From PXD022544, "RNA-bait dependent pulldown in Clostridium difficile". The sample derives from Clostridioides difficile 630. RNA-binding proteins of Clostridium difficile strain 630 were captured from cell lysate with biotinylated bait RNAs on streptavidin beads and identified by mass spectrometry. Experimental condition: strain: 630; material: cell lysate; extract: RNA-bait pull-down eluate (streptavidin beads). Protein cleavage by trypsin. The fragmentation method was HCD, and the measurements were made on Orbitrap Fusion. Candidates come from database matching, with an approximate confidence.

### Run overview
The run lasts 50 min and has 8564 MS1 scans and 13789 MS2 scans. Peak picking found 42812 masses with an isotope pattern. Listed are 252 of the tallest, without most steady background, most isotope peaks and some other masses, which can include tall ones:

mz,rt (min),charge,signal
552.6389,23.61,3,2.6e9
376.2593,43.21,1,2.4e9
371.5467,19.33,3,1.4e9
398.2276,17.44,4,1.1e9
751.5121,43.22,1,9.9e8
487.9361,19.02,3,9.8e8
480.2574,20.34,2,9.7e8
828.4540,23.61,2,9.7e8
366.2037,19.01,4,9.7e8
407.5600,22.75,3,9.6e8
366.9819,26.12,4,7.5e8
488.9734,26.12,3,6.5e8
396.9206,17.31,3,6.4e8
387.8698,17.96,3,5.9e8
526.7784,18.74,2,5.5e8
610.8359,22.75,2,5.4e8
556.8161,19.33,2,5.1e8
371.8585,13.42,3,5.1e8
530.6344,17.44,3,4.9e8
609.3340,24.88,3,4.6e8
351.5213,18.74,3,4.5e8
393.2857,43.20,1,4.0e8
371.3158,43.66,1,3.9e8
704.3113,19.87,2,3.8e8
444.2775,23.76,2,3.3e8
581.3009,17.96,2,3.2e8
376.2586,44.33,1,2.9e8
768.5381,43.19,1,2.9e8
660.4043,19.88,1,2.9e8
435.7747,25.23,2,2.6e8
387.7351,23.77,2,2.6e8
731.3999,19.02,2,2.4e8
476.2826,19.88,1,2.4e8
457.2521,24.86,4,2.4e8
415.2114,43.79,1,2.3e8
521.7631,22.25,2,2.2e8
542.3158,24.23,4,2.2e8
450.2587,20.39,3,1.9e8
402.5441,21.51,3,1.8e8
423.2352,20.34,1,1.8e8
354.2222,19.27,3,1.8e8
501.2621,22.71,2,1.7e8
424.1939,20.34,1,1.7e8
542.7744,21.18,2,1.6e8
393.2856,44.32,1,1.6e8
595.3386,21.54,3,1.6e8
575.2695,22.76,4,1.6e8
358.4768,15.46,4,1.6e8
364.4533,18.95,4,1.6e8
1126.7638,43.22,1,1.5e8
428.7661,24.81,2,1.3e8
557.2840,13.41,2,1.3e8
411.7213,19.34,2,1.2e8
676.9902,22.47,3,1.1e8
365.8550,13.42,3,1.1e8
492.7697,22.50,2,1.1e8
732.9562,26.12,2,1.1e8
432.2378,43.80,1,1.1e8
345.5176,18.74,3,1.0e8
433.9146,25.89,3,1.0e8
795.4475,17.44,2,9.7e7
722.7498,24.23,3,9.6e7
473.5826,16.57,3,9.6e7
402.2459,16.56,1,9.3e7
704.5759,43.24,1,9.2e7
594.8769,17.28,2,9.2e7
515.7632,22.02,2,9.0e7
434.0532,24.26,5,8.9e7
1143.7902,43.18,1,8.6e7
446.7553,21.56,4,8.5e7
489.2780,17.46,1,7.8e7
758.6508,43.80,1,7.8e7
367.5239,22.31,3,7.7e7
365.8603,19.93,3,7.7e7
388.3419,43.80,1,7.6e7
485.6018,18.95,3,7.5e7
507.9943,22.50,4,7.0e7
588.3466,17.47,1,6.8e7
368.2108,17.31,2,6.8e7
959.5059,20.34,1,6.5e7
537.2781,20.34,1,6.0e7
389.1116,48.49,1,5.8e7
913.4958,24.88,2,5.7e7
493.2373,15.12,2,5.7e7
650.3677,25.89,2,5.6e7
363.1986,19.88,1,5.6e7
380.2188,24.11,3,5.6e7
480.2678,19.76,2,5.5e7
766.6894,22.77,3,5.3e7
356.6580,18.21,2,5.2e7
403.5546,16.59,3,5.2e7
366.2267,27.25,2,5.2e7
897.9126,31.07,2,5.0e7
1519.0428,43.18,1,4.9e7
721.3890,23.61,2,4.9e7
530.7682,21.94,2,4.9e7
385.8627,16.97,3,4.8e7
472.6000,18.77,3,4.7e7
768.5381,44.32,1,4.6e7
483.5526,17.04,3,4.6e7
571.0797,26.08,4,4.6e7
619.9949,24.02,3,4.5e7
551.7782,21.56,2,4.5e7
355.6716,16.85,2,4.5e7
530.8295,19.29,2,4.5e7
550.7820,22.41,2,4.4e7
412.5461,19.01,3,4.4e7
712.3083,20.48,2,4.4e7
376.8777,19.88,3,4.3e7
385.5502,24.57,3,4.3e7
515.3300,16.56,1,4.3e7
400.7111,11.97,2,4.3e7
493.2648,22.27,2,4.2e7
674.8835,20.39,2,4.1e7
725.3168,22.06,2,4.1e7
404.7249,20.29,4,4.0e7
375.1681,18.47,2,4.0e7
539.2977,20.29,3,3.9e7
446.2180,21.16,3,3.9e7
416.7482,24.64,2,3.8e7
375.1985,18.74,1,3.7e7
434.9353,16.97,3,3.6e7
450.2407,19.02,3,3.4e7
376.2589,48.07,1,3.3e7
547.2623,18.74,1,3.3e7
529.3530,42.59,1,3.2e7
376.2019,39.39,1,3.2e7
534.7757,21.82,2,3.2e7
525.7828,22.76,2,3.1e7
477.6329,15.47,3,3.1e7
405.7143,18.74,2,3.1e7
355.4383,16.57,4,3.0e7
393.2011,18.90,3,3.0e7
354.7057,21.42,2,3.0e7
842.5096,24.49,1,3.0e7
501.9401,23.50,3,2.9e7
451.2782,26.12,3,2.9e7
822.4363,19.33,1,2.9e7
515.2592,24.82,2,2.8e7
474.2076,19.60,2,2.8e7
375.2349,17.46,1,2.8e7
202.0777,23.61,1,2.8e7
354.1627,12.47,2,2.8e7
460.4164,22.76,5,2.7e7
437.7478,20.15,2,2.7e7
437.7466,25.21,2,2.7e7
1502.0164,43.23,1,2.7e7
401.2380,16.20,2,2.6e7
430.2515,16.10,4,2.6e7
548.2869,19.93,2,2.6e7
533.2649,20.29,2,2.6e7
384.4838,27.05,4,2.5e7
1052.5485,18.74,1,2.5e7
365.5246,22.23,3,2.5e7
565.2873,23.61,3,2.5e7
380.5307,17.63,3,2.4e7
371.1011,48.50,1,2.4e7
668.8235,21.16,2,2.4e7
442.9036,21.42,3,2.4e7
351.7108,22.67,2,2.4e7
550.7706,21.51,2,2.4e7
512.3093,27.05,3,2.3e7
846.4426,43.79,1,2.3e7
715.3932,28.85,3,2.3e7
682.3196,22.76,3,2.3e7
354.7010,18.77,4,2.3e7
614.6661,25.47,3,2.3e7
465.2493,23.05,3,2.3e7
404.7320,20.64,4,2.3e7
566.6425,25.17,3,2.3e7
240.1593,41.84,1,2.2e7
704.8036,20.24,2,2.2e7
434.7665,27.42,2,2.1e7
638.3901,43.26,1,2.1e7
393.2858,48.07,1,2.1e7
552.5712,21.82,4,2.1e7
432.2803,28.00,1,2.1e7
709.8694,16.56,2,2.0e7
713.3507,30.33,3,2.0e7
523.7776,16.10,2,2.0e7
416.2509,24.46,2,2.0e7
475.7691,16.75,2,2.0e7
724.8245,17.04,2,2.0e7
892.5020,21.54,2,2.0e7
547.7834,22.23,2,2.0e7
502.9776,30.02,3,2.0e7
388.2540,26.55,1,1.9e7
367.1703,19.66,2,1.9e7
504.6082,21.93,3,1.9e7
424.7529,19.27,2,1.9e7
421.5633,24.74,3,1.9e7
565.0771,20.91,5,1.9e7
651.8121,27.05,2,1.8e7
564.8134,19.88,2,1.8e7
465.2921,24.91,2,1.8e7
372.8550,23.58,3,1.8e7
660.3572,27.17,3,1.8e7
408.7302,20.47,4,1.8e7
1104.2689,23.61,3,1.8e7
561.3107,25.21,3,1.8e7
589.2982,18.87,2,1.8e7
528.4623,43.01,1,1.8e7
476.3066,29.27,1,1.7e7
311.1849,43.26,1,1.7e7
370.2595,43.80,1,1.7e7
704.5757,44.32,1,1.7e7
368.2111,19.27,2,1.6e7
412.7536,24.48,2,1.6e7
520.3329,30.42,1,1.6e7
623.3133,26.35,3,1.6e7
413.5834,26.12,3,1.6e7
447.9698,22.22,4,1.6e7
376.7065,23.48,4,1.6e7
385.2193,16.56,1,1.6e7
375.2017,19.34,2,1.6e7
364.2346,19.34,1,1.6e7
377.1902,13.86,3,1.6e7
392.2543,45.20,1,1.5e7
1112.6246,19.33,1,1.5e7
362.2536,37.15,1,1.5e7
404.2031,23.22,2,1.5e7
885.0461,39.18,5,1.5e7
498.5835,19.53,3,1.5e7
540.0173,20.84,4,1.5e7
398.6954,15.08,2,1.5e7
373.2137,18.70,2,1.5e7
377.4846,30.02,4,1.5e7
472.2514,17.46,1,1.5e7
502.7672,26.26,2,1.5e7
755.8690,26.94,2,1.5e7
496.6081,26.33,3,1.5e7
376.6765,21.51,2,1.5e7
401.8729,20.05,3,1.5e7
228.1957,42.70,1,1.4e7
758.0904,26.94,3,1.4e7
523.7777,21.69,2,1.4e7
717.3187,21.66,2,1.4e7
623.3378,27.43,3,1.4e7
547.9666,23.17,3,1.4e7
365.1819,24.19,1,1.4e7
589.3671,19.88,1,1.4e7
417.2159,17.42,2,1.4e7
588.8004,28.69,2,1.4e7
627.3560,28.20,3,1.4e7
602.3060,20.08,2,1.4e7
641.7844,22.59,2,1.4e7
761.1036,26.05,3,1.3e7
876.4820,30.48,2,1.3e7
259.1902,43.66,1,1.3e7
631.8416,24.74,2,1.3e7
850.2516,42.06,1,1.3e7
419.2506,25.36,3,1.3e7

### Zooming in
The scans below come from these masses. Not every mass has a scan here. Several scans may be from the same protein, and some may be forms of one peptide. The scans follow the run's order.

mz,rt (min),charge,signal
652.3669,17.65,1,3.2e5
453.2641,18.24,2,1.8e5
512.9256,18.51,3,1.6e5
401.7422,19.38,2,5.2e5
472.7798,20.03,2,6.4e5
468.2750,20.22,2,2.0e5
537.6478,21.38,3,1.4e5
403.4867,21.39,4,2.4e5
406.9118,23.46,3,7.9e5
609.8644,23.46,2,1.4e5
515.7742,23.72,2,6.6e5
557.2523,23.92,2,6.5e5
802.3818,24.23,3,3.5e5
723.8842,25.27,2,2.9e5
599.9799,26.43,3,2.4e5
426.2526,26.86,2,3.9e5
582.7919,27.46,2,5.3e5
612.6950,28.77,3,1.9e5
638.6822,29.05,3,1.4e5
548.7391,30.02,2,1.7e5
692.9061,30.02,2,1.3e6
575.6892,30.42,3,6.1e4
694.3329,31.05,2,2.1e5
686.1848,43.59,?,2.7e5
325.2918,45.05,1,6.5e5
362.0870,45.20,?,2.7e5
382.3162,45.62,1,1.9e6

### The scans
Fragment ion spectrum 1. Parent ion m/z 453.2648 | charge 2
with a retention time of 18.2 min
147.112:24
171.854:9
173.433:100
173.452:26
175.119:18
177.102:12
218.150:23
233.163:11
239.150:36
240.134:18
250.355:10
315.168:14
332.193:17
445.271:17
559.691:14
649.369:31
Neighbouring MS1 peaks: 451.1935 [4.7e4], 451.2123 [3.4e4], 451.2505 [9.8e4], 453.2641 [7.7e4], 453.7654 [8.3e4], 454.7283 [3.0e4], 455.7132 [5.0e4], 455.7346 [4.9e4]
Interpretation: QKGFINAK
Estimated confidence: confident
Next best: none found
Marked peaks: 147.112 y1+ | 218.150 y2+ | 239.150 b2-H2O+ | 240.134 b2-NH3+ | 315.168 y3-NH3+ | 332.193 y3+ | 445.271 y4+ | 649.369 y6+

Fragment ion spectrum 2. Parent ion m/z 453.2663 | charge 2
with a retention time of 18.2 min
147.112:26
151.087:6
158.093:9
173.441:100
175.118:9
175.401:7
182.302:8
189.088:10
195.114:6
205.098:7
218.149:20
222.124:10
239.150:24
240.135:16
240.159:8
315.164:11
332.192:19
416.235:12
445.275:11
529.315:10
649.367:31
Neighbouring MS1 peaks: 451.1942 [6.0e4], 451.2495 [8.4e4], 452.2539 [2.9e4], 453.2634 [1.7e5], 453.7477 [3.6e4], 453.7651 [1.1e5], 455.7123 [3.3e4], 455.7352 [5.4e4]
The same precursor as scan 1 and at about the same time. Shared peaks include that scan's y1+, y2+, y3+, y4+ and y6+.
Interpretation: QKGFINAK
Estimated confidence: confident
Next best: none found
Marked peaks: 147.112 y1+ | 205.098 int GF | 218.149 y2+ | 222.124 b4-H2O++ | 239.150 b2-H2O+ | 240.135 b2-NH3+ | 315.164 y3-NH3+ | 332.192 y3+ | 445.275 y4+ | 649.367 y6+

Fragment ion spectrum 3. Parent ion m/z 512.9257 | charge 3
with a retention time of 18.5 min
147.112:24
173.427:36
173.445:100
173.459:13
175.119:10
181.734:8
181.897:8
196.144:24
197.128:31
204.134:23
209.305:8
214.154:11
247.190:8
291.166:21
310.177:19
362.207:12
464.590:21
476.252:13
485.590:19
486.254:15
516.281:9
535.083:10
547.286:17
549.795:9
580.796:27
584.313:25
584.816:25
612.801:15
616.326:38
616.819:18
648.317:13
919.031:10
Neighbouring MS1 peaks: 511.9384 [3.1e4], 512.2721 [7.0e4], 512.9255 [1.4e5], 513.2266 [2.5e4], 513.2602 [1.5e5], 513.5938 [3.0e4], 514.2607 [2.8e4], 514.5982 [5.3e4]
Interpretation: QLAGM[Oxidation]RGLM[Oxidation]ANASGK
Estimated confidence: confident
Next best: none found
Marked peaks: 147.112 y1+ | 204.134 y2+ | 214.154 a2+ | 291.166 y3+ | 362.207 y4+ | 476.252 y5+ | 547.286 y6+ | 580.796 y12-CH4SO++ | 612.801 y12++ | 648.317 y13++

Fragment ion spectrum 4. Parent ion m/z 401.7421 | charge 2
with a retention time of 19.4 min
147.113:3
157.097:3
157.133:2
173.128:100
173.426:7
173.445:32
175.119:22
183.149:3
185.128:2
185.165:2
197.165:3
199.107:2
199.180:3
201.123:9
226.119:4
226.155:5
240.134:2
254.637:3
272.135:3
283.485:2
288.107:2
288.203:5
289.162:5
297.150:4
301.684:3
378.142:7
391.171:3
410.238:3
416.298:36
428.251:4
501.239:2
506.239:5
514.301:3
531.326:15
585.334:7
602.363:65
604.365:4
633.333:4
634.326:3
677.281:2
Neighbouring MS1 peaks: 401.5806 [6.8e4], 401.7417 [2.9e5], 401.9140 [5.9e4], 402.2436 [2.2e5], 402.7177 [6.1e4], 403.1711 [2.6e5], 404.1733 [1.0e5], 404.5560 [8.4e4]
Interpretation: SIADKIR
Estimated confidence: probable
Next best: none found
Marked peaks: 157.133 int IA-CO | 173.128 a2+ | 175.119 y1+ | 185.128 int IA | 201.123 b2+ | 288.203 y2+ | 301.684 y5++ | 416.298 y3+ | 428.251 int IADK | 514.301 y4-NH3+ | 531.326 y4+ | 585.334 y5-NH3+ | 602.363 y5+

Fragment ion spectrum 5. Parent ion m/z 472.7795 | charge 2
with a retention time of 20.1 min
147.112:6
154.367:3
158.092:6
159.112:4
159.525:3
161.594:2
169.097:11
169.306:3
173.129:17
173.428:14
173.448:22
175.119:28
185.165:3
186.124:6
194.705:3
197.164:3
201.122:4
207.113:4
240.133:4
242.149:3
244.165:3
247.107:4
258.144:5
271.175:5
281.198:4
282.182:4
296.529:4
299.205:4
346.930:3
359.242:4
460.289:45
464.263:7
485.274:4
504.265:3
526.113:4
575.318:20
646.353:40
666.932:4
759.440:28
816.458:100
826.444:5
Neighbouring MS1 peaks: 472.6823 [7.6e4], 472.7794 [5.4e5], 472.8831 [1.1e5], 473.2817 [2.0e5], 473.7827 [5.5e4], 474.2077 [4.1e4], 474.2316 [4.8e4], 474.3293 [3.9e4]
Interpretation: KGLADTAIR
Estimated confidence: confident
Next best: none found
Marked peaks: 158.092 y1-NH3+ | 169.097 b2-NH3+ | 175.119 y1+ | 186.124 b2+ | 242.149 int GLA | 271.175 y2-NH3+ | 281.198 b3-H2O+ | 282.182 b3-NH3+ | 299.205 b3+ | 359.242 y3+ | 460.289 y4+ | 464.263 precursor-NH3++ | 485.274 b5+ | 575.318 y5+ | 646.353 y6+ | 759.440 y7+ | 816.458 y8+

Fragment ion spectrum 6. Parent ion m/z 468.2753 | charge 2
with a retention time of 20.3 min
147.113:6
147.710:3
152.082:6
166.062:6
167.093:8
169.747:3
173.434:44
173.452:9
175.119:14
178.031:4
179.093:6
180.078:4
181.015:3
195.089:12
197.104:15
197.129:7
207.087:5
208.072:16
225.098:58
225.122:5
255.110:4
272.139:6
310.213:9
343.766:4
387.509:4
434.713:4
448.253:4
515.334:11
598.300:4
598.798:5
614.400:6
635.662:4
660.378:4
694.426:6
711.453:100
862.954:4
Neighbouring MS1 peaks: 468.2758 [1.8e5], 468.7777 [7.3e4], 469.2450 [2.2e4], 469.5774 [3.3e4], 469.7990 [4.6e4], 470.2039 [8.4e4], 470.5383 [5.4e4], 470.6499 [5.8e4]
Interpretation: SHPVLLNR
Estimated confidence: confident
Next best: none found
Marked peaks: 175.119 y1+ | 197.104 a2+ | 197.129 int PV | 207.087 b2-H2O+ | 225.098 b2+ | 272.139 y2-NH3+ | 310.213 int PVL | 515.334 y4+ | 614.400 y5+ | 694.426 y6-NH3+ | 711.453 y6+

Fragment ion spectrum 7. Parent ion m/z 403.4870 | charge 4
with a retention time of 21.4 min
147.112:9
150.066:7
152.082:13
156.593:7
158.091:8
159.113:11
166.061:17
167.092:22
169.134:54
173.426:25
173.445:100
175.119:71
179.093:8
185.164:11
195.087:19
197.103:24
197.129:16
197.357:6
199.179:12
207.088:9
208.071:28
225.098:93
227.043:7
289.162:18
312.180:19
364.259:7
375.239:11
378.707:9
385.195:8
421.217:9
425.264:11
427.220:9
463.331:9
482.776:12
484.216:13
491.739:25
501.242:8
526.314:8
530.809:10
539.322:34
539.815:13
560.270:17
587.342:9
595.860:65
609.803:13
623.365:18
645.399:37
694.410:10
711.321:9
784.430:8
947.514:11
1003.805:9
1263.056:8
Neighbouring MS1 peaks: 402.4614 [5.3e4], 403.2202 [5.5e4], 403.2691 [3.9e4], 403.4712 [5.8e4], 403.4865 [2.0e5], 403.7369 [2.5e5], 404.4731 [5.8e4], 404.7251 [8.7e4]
Interpretation: SHPVLLNRAPTLHR
Estimated confidence: confident
Next best: none found
Marked peaks: 156.593 y2++ | 158.091 y1-NH3+ | 169.134 int PV-CO | 175.119 y1+ | 197.103 a2+ | 197.129 int PV | 207.088 b2-H2O+ | 225.098 b2+ | 312.180 y2+ | 421.217 b4+ | 425.264 y3+ | 482.776 y8++ | 526.314 y4+ | 530.809 y9-NH3++ | 539.322 y9++ | 587.342 y10-NH3++ | 595.860 y10++ | 623.365 y5+ | 645.399 y11++ | 694.410 y6+ | 947.514 y8-NH3+

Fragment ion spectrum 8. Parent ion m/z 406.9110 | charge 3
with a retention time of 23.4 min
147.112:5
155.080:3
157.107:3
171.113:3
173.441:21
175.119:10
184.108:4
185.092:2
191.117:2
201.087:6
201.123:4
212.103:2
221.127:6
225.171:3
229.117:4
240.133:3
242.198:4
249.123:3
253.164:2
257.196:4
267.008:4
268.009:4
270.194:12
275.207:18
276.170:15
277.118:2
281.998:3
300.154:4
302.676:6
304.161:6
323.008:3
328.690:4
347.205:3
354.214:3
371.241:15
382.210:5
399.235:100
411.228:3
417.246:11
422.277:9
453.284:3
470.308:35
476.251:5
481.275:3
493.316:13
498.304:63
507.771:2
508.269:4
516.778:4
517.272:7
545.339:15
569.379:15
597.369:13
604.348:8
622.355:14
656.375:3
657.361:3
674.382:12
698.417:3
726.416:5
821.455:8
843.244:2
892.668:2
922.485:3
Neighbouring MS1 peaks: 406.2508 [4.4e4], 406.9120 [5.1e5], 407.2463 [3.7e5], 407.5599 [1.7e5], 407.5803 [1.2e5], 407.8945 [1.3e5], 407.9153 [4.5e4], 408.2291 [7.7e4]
Interpretation: RLEVVEAFKK
Estimated confidence: confident
Next best: none found
Marked peaks: 147.112 y1+ | 191.117 b3-H2O++ | 201.087 int EA | 201.123 int EV-CO | 229.117 int EV | 242.198 a2+ | 253.164 b2-NH3+ | 257.196 y2-H2O+ | 270.194 b2+ | 275.207 y2+ | 276.170 int FK | 300.154 int VEA | 302.676 y5-H2O++ | 371.241 a3+ | 382.210 b3-NH3+ | 399.235 b3+ | 422.277 y3+ | 470.308 a4+ | 476.251 int EAFK | 481.275 b4-NH3+ | 493.316 y4+ | 498.304 b4+ | 569.379 a5+ | 597.369 b5+ | 604.348 y5-H2O+ | 622.355 y5+ | 698.417 a6+ | 726.416 b6+
Probably mixed in: AVQTFEKLER (3+, m/z 407.56): 171.113 b2+ | 175.119 y1+ | 304.161 y2+ | 417.246 y3+ | 545.339 y4+ | 674.382 y5+ | 821.455 y6+

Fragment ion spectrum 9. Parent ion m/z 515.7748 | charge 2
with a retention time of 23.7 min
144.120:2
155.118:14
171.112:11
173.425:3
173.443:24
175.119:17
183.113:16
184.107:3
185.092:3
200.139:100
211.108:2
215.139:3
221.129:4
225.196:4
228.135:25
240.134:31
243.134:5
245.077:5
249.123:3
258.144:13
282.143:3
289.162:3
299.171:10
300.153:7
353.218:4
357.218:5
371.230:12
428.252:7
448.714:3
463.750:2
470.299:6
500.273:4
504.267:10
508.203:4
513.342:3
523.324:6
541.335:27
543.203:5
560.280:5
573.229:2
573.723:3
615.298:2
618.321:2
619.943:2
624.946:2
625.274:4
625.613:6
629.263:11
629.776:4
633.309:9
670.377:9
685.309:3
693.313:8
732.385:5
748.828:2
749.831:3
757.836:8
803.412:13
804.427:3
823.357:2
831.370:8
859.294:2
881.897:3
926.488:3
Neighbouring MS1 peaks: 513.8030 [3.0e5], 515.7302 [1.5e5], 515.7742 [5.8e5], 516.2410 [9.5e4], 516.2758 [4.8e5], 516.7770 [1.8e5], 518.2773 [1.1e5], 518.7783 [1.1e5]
Interpretation: NIAVEKIED
Estimated confidence: confident
Next best: none found
Marked peaks: 200.139 a2+ | 211.108 b2-NH3+ | 228.135 b2+ | 245.077 y2-H2O+ | 282.143 b3-NH3+ | 299.171 b3+ | 353.218 int EKI-H2O | 371.230 int EKI | 428.252 int AVEK | 470.299 int VEKI | 500.273 int EKIE | 504.267 y4+ | 615.298 y5-H2O+ | 633.309 y5+ | 803.412 y7+

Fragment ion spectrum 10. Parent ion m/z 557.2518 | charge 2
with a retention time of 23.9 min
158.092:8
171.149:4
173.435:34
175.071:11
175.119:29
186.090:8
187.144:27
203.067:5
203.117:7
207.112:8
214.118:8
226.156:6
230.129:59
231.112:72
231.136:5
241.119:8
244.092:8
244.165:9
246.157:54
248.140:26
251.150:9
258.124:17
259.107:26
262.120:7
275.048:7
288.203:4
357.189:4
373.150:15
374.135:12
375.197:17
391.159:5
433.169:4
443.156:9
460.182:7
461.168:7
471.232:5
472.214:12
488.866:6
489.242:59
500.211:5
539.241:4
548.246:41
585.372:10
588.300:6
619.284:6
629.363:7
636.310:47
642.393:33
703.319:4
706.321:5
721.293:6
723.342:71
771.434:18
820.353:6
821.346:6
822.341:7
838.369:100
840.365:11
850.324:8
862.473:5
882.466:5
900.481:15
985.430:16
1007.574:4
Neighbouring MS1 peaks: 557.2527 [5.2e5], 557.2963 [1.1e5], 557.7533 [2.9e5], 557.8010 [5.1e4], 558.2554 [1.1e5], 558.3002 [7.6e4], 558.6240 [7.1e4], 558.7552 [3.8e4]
Interpretation: QFDSFNEAR
Estimated confidence: confident
Next best: none found
Marked peaks: 158.092 y1-NH3+ | 175.071 int DS-CO | 175.119 y1+ | 203.067 int DS | 244.092 int NE | 246.157 y2+ | 248.140 a2+ | 258.124 b2-H2O+ | 259.107 b2-NH3+ | 262.120 int FN | 357.189 y3-H2O+ | 373.150 b3-H2O+ | 374.135 b3-NH3+ | 375.197 y3+ | 391.159 b3+ | 460.182 b4-H2O+ | 461.168 b4-NH3+ | 471.232 y4-H2O+ | 472.214 y4-NH3+ | 489.242 y4+ | 548.246 precursor-H2O++ | 619.284 y5-NH3+ | 636.310 y5+ | 706.321 y6-NH3+ | 721.293 b6-H2O+ | 723.342 y6+ | 820.353 y7-H2O+ | 821.346 y7-NH3+ | 838.369 y7+ | 985.430 y8+

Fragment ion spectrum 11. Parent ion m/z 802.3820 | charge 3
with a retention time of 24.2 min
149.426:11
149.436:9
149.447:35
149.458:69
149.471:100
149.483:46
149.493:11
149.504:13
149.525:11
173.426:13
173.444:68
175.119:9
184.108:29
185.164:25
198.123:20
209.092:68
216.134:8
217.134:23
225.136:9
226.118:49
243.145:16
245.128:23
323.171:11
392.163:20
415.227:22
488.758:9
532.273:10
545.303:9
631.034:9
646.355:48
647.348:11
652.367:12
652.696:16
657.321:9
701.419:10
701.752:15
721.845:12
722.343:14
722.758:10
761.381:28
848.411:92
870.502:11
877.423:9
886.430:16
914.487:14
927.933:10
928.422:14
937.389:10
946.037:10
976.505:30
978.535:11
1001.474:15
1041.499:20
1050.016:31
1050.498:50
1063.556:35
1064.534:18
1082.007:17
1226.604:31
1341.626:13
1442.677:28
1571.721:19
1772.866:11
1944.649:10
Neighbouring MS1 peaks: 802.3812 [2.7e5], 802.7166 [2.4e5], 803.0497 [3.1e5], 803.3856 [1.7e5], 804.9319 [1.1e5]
Interpretation: NKPFM[Oxidation]SLETDYSKSDTEQLR
Estimated confidence: confident
Next best: none found
Marked peaks: 175.119 y1+ | 225.136 b2-H2O+ | 226.118 b2-NH3+ | 243.145 b2+ | 323.171 b3-NH3+ | 392.163 int PFM[Oxidation] | 488.758 y8++ | 532.273 y9++ | 545.303 y4+ | 646.355 y5+ | 721.845 y12++ | 722.343 y12++ M+1 | 761.381 y6+ | 848.411 y7+ | 877.423 y15-H2O++ | 886.430 y15++ | 976.505 y8+ | 1063.556 y9+ | 1082.007 y18++ | 1226.604 y10+ | 1341.626 y11+ | 1442.677 y12+ | 1571.721 y13+

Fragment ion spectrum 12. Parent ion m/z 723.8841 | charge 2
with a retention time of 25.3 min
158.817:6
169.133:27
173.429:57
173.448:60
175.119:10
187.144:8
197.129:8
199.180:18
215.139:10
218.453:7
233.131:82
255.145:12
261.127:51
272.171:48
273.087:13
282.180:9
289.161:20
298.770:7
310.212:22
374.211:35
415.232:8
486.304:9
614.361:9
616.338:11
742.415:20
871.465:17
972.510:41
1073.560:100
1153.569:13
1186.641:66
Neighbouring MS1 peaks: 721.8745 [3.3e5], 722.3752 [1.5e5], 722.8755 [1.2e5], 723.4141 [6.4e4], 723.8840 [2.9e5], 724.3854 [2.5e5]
Interpretation: M[Oxidation]LLTTEQQTIPR
Estimated confidence: confident
Next best: none found
Marked peaks: 175.119 y1+ | 187.144 int LT-CO | 197.129 b2-CH4SO+ | 215.139 int LT | 233.131 a2+ | 255.145 y2-NH3+ | 261.127 b2+ | 272.171 y2+ | 310.212 b3-CH4SO+ | 374.211 b3+ | 486.304 y4+ | 614.361 y5+ | 742.415 y6+ | 871.465 y7+ | 972.510 y8+ | 1073.560 y9+ | 1186.641 y10+

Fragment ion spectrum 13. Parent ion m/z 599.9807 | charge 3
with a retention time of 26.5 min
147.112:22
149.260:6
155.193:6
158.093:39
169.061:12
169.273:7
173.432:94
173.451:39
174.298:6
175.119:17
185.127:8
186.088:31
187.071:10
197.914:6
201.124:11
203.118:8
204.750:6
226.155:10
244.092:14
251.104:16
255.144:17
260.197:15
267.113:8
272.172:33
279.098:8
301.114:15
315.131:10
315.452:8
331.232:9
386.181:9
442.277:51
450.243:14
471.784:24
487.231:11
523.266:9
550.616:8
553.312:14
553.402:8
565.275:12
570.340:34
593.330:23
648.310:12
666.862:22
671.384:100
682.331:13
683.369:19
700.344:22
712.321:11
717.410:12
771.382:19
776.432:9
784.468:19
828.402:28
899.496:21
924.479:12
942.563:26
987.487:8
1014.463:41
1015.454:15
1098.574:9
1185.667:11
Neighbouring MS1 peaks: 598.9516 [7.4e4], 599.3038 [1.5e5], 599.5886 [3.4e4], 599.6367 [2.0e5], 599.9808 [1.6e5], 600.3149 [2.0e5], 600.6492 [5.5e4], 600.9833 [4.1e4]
Interpretation: TFHTGGVAGADITQGLPR
Estimated confidence: confident
Next best: none found
Marked peaks: 158.093 y1-NH3+ | 175.119 y1+ | 186.088 int QG | 187.071 int AD | 244.092 int GAD | 255.144 y2-NH3+ | 272.172 y2+ | 315.131 int AGAD | 386.181 b3+ | 442.277 y4+ | 487.231 b4+ | 553.312 y5-NH3+ | 570.340 y5+ | 671.384 y6+ | 682.331 b7-H2O+ | 700.344 b7+ | 771.382 b8+ | 784.468 y7+ | 828.402 b9+ | 899.496 y8+ | 1014.463 b11+

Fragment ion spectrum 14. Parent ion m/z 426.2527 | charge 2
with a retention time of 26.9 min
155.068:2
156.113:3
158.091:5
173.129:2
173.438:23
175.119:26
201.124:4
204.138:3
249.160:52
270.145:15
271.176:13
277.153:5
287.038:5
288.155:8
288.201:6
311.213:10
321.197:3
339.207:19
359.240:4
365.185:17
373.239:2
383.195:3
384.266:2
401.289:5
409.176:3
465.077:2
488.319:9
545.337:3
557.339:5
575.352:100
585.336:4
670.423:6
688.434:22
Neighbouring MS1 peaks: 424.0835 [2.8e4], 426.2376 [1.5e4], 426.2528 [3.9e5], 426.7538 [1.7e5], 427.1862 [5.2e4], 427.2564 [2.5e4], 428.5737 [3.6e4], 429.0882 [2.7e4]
Interpretation: YLSSIIR
Estimated confidence: confident
Next best: none found
Marked peaks: 158.091 y1-NH3+ | 173.129 int LS-CO | 175.119 y1+ | 201.124 int LS | 249.160 a2+ | 270.145 int LSS-H2O | 271.176 y2-NH3+ | 277.153 b2+ | 288.155 int LSS | 288.201 y2+ | 384.266 y3-NH3+ | 401.289 y3+ | 488.319 y4+ | 557.339 y5-H2O+ | 575.352 y5+ | 670.423 y6-H2O+ | 688.434 y6+

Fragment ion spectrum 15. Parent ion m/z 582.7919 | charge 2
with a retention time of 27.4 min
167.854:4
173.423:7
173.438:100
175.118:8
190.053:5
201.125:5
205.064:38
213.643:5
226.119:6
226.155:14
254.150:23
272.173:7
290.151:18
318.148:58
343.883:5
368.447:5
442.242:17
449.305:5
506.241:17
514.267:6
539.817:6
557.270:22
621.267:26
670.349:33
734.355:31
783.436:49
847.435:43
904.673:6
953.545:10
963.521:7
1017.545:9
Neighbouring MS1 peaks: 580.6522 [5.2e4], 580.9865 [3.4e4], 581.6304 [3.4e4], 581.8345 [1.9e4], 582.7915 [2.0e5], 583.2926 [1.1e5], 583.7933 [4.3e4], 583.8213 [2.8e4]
Interpretation: M[Oxidation]GLLLDM[Oxidation]SPR
Estimated confidence: confident
Next best: none found
Marked peaks: 175.118 y1+ | 205.064 b2+ | 254.150 b3-CH4SO+ | 272.173 y2+ | 290.151 a3+ | 318.148 b3+ | 442.242 y4-CH4SO+ | 506.241 y4+ | 557.270 y5-CH4SO+ | 621.267 y5+ | 670.349 y6-CH4SO+ | 734.355 y6+ | 783.436 y7-CH4SO+ | 847.435 y7+ | 953.545 y9-CH4SO+ | 1017.545 y9+

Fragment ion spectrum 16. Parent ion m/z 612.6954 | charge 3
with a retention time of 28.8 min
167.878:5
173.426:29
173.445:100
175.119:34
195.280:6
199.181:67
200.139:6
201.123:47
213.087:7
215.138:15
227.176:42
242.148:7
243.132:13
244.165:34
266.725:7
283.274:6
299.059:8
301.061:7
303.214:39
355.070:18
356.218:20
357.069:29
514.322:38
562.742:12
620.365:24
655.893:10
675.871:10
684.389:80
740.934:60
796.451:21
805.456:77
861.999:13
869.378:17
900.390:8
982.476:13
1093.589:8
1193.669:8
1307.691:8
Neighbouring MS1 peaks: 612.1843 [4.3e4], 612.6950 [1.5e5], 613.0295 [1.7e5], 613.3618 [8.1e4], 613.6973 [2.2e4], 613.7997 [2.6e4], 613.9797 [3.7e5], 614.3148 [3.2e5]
Interpretation: LLELGAPDIIVRNEKR
Estimated confidence: confident
Next best: none found
Marked peaks: 175.119 y1+ | 199.181 a2+ | 213.087 int PD | 215.138 int LE-CO | 227.176 b2+ | 242.148 int LGA | 243.132 int LE | 303.214 y2+ | 356.218 b3+ | 514.322 y8++ | 620.365 y10++ | 675.871 y12-NH3++ | 684.389 y12++ | 740.934 y13++ | 796.451 y14-H2O++ | 805.456 y14++ | 861.999 y15++

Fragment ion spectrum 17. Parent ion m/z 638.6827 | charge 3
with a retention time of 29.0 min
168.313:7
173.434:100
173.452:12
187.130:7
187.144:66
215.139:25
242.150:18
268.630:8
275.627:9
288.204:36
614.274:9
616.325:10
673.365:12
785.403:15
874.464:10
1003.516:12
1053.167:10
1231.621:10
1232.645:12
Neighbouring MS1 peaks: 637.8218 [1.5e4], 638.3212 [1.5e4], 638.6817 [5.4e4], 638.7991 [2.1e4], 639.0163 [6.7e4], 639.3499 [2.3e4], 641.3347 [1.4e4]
Interpretation: TLLQNIDLEQQSKDLR
Estimated confidence: probable
Next best: none found
Marked peaks: 187.144 a2+ | 215.139 b2+ | 242.150 int LQ | 288.204 y2+ | 616.325 y10++ | 785.403 y13-NH3++ | 874.464 y7+ | 1003.516 y8+ | 1231.621 y10+

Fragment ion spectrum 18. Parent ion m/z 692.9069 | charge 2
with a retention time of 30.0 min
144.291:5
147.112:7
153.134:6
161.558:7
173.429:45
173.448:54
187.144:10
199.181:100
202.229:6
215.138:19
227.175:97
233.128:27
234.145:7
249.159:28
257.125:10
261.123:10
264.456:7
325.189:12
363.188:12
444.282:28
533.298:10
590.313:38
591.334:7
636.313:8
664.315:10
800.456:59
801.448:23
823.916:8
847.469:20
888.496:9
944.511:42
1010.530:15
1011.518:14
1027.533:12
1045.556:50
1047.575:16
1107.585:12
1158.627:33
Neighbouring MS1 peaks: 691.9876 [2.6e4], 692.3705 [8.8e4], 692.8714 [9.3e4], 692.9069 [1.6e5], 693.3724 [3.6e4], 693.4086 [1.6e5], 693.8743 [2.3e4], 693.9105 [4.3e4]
Interpretation: ILITGSPIGGISEK
Estimated confidence: confident
Next best: none found
Marked peaks: 147.112 y1+ | 187.144 int IT-CO | 199.181 a2+ | 215.138 int IT | 227.175 b2+ | 325.189 int PIGG | 363.188 y3+ | 533.298 y5+ | 590.313 y6+ | 800.456 y8+ | 944.511 y10+ | 1027.533 y11-H2O+ | 1045.556 y11+ | 1158.627 y12+

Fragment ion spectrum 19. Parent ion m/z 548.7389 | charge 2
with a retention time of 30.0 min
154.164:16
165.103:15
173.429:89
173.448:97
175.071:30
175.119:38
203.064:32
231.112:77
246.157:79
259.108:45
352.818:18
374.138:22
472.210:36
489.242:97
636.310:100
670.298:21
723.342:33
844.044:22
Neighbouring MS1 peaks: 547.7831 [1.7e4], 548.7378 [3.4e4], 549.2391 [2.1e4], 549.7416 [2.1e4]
Relative to scan 10, this peptide measures about 17.03 Da lighter. Shared peaks include that scan's y1+, y2+, y4+, y5+ and y6+. Moved by the same mass: that scan's b3+ to 374.138.
Interpretation: [Gln->pyro-Glu]-QFDSFNEAR
Estimated confidence: confident
Next best: none found
Marked peaks: 175.071 int DS-CO | 175.119 y1+ | 203.064 int DS | 231.112 a2+ | 246.157 y2+ | 259.108 b2+ | 374.138 b3+ | 472.210 y4-NH3+ | 489.242 y4+ | 636.310 y5+ | 723.342 y6+

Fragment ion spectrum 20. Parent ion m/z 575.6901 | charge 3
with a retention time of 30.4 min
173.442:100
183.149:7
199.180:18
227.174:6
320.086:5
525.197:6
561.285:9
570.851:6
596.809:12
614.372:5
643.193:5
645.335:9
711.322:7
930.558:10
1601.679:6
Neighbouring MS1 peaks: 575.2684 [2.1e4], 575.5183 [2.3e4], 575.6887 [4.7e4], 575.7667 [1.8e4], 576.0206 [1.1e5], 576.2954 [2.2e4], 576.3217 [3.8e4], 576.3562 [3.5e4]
Interpretation: ILITGSPIGGISEKIVK
Estimated confidence: probable
Next best: none found
Marked peaks: 199.180 a2+ | 227.174 b2+ | 570.851 y11++ | 614.372 y12++ | 930.558 y9+

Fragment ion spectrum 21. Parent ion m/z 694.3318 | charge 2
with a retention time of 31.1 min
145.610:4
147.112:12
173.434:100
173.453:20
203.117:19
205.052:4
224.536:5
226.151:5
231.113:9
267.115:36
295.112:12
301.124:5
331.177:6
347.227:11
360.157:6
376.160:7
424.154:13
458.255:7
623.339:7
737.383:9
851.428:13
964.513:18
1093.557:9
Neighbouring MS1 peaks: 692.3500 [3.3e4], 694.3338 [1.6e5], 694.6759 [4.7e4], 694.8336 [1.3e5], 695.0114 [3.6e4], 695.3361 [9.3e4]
Interpretation: M[Oxidation]FELNNFESIK
Estimated confidence: confident
Next best: none found
Marked peaks: 147.112 y1+ | 231.113 b2-CH4SO+ | 267.115 a2+ | 295.112 b2+ | 347.227 y3+ | 360.157 b3-CH4SO+ | 376.160 int NNF | 424.154 b3+ | 458.255 y4-H2O+ | 623.339 y5+ | 737.383 y6+ | 851.428 y7+ | 964.513 y8+ | 1093.557 y9+

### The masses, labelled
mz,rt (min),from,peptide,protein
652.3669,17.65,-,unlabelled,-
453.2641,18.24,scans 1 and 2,QKGFINAK,2-hydroxyacyl-CoA dehydratase (Q186V7)
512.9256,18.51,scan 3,QLAGM[Oxidation]RGLM[Oxidation]ANASGK,rpoC
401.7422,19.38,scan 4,SIADKIR,dxs
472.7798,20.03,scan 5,KGLADTAIR,rpoC
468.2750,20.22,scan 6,SHPVLLNR,rpoC
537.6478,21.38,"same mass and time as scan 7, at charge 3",SHPVLLNRAPTLHR,rpoC
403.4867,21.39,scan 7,SHPVLLNRAPTLHR,rpoC
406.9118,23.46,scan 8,RLEVVEAFKK,rpoC
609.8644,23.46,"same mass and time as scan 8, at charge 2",RLEVVEAFKK,rpoC
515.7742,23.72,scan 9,NIAVEKIED,rpoC
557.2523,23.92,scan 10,QFDSFNEAR,2-hydroxyacyl-CoA dehydratase (Q186V7)
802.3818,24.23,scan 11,NKPFM[Oxidation]SLETDYSKSDTEQLR,2-hydroxyacyl-CoA dehydratase (Q186V7)
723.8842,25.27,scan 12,M[Oxidation]LLTTEQQTIPR,Penicillin-binding protein 1A (Q189X7)
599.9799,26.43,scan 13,TFHTGGVAGADITQGLPR,rpoC
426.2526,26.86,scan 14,YLSSIIR,dxs
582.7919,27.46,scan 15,M[Oxidation]GLLLDM[Oxidation]SPR,rpoC
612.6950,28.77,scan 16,LLELGAPDIIVRNEKR,rpoC
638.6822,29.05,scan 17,TLLQNIDLEQQSKDLR,rpoC
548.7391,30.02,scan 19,[Gln->pyro-Glu]-QFDSFNEAR,2-hydroxyacyl-CoA dehydratase (Q186V7)
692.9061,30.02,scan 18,ILITGSPIGGISEK,2-hydroxyacyl-CoA dehydratase (Q186V7)
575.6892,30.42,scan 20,ILITGSPIGGISEKIVK,2-hydroxyacyl-CoA dehydratase (Q186V7)
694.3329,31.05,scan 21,M[Oxidation]FELNNFESIK,rpoC
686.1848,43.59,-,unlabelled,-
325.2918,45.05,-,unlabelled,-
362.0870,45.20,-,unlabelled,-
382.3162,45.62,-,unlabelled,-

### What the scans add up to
- Scans 1, 2, 10, 11, 18, 19 and 20: 5 peptides of 2-hydroxyacyl-CoA dehydratase (CD630_17490, Q186V7). These scans cover residues 7-23, 241-257 and 354-373 of its 383 residues.
- Scans 3, 5, 6, 7, 8, 9, 13, 15, 16, 17 and 21: 11 peptides of DNA-directed RNA polymerase subunit beta' (rpoC, Q18CF3). These scans cover residues 1-11, 114-123, 177-192, 209-218, 271-286, 407-420, 715-729, 757-765, 910-927 and 1153-1161 of its 1161 residues.
- Scans 4 and 14: 2 peptides of 1-deoxy-D-xylulose-5-phosphate synthase (dxs, Q18B68). These scans cover residues 189-195 and 610-616 of its 621 residues.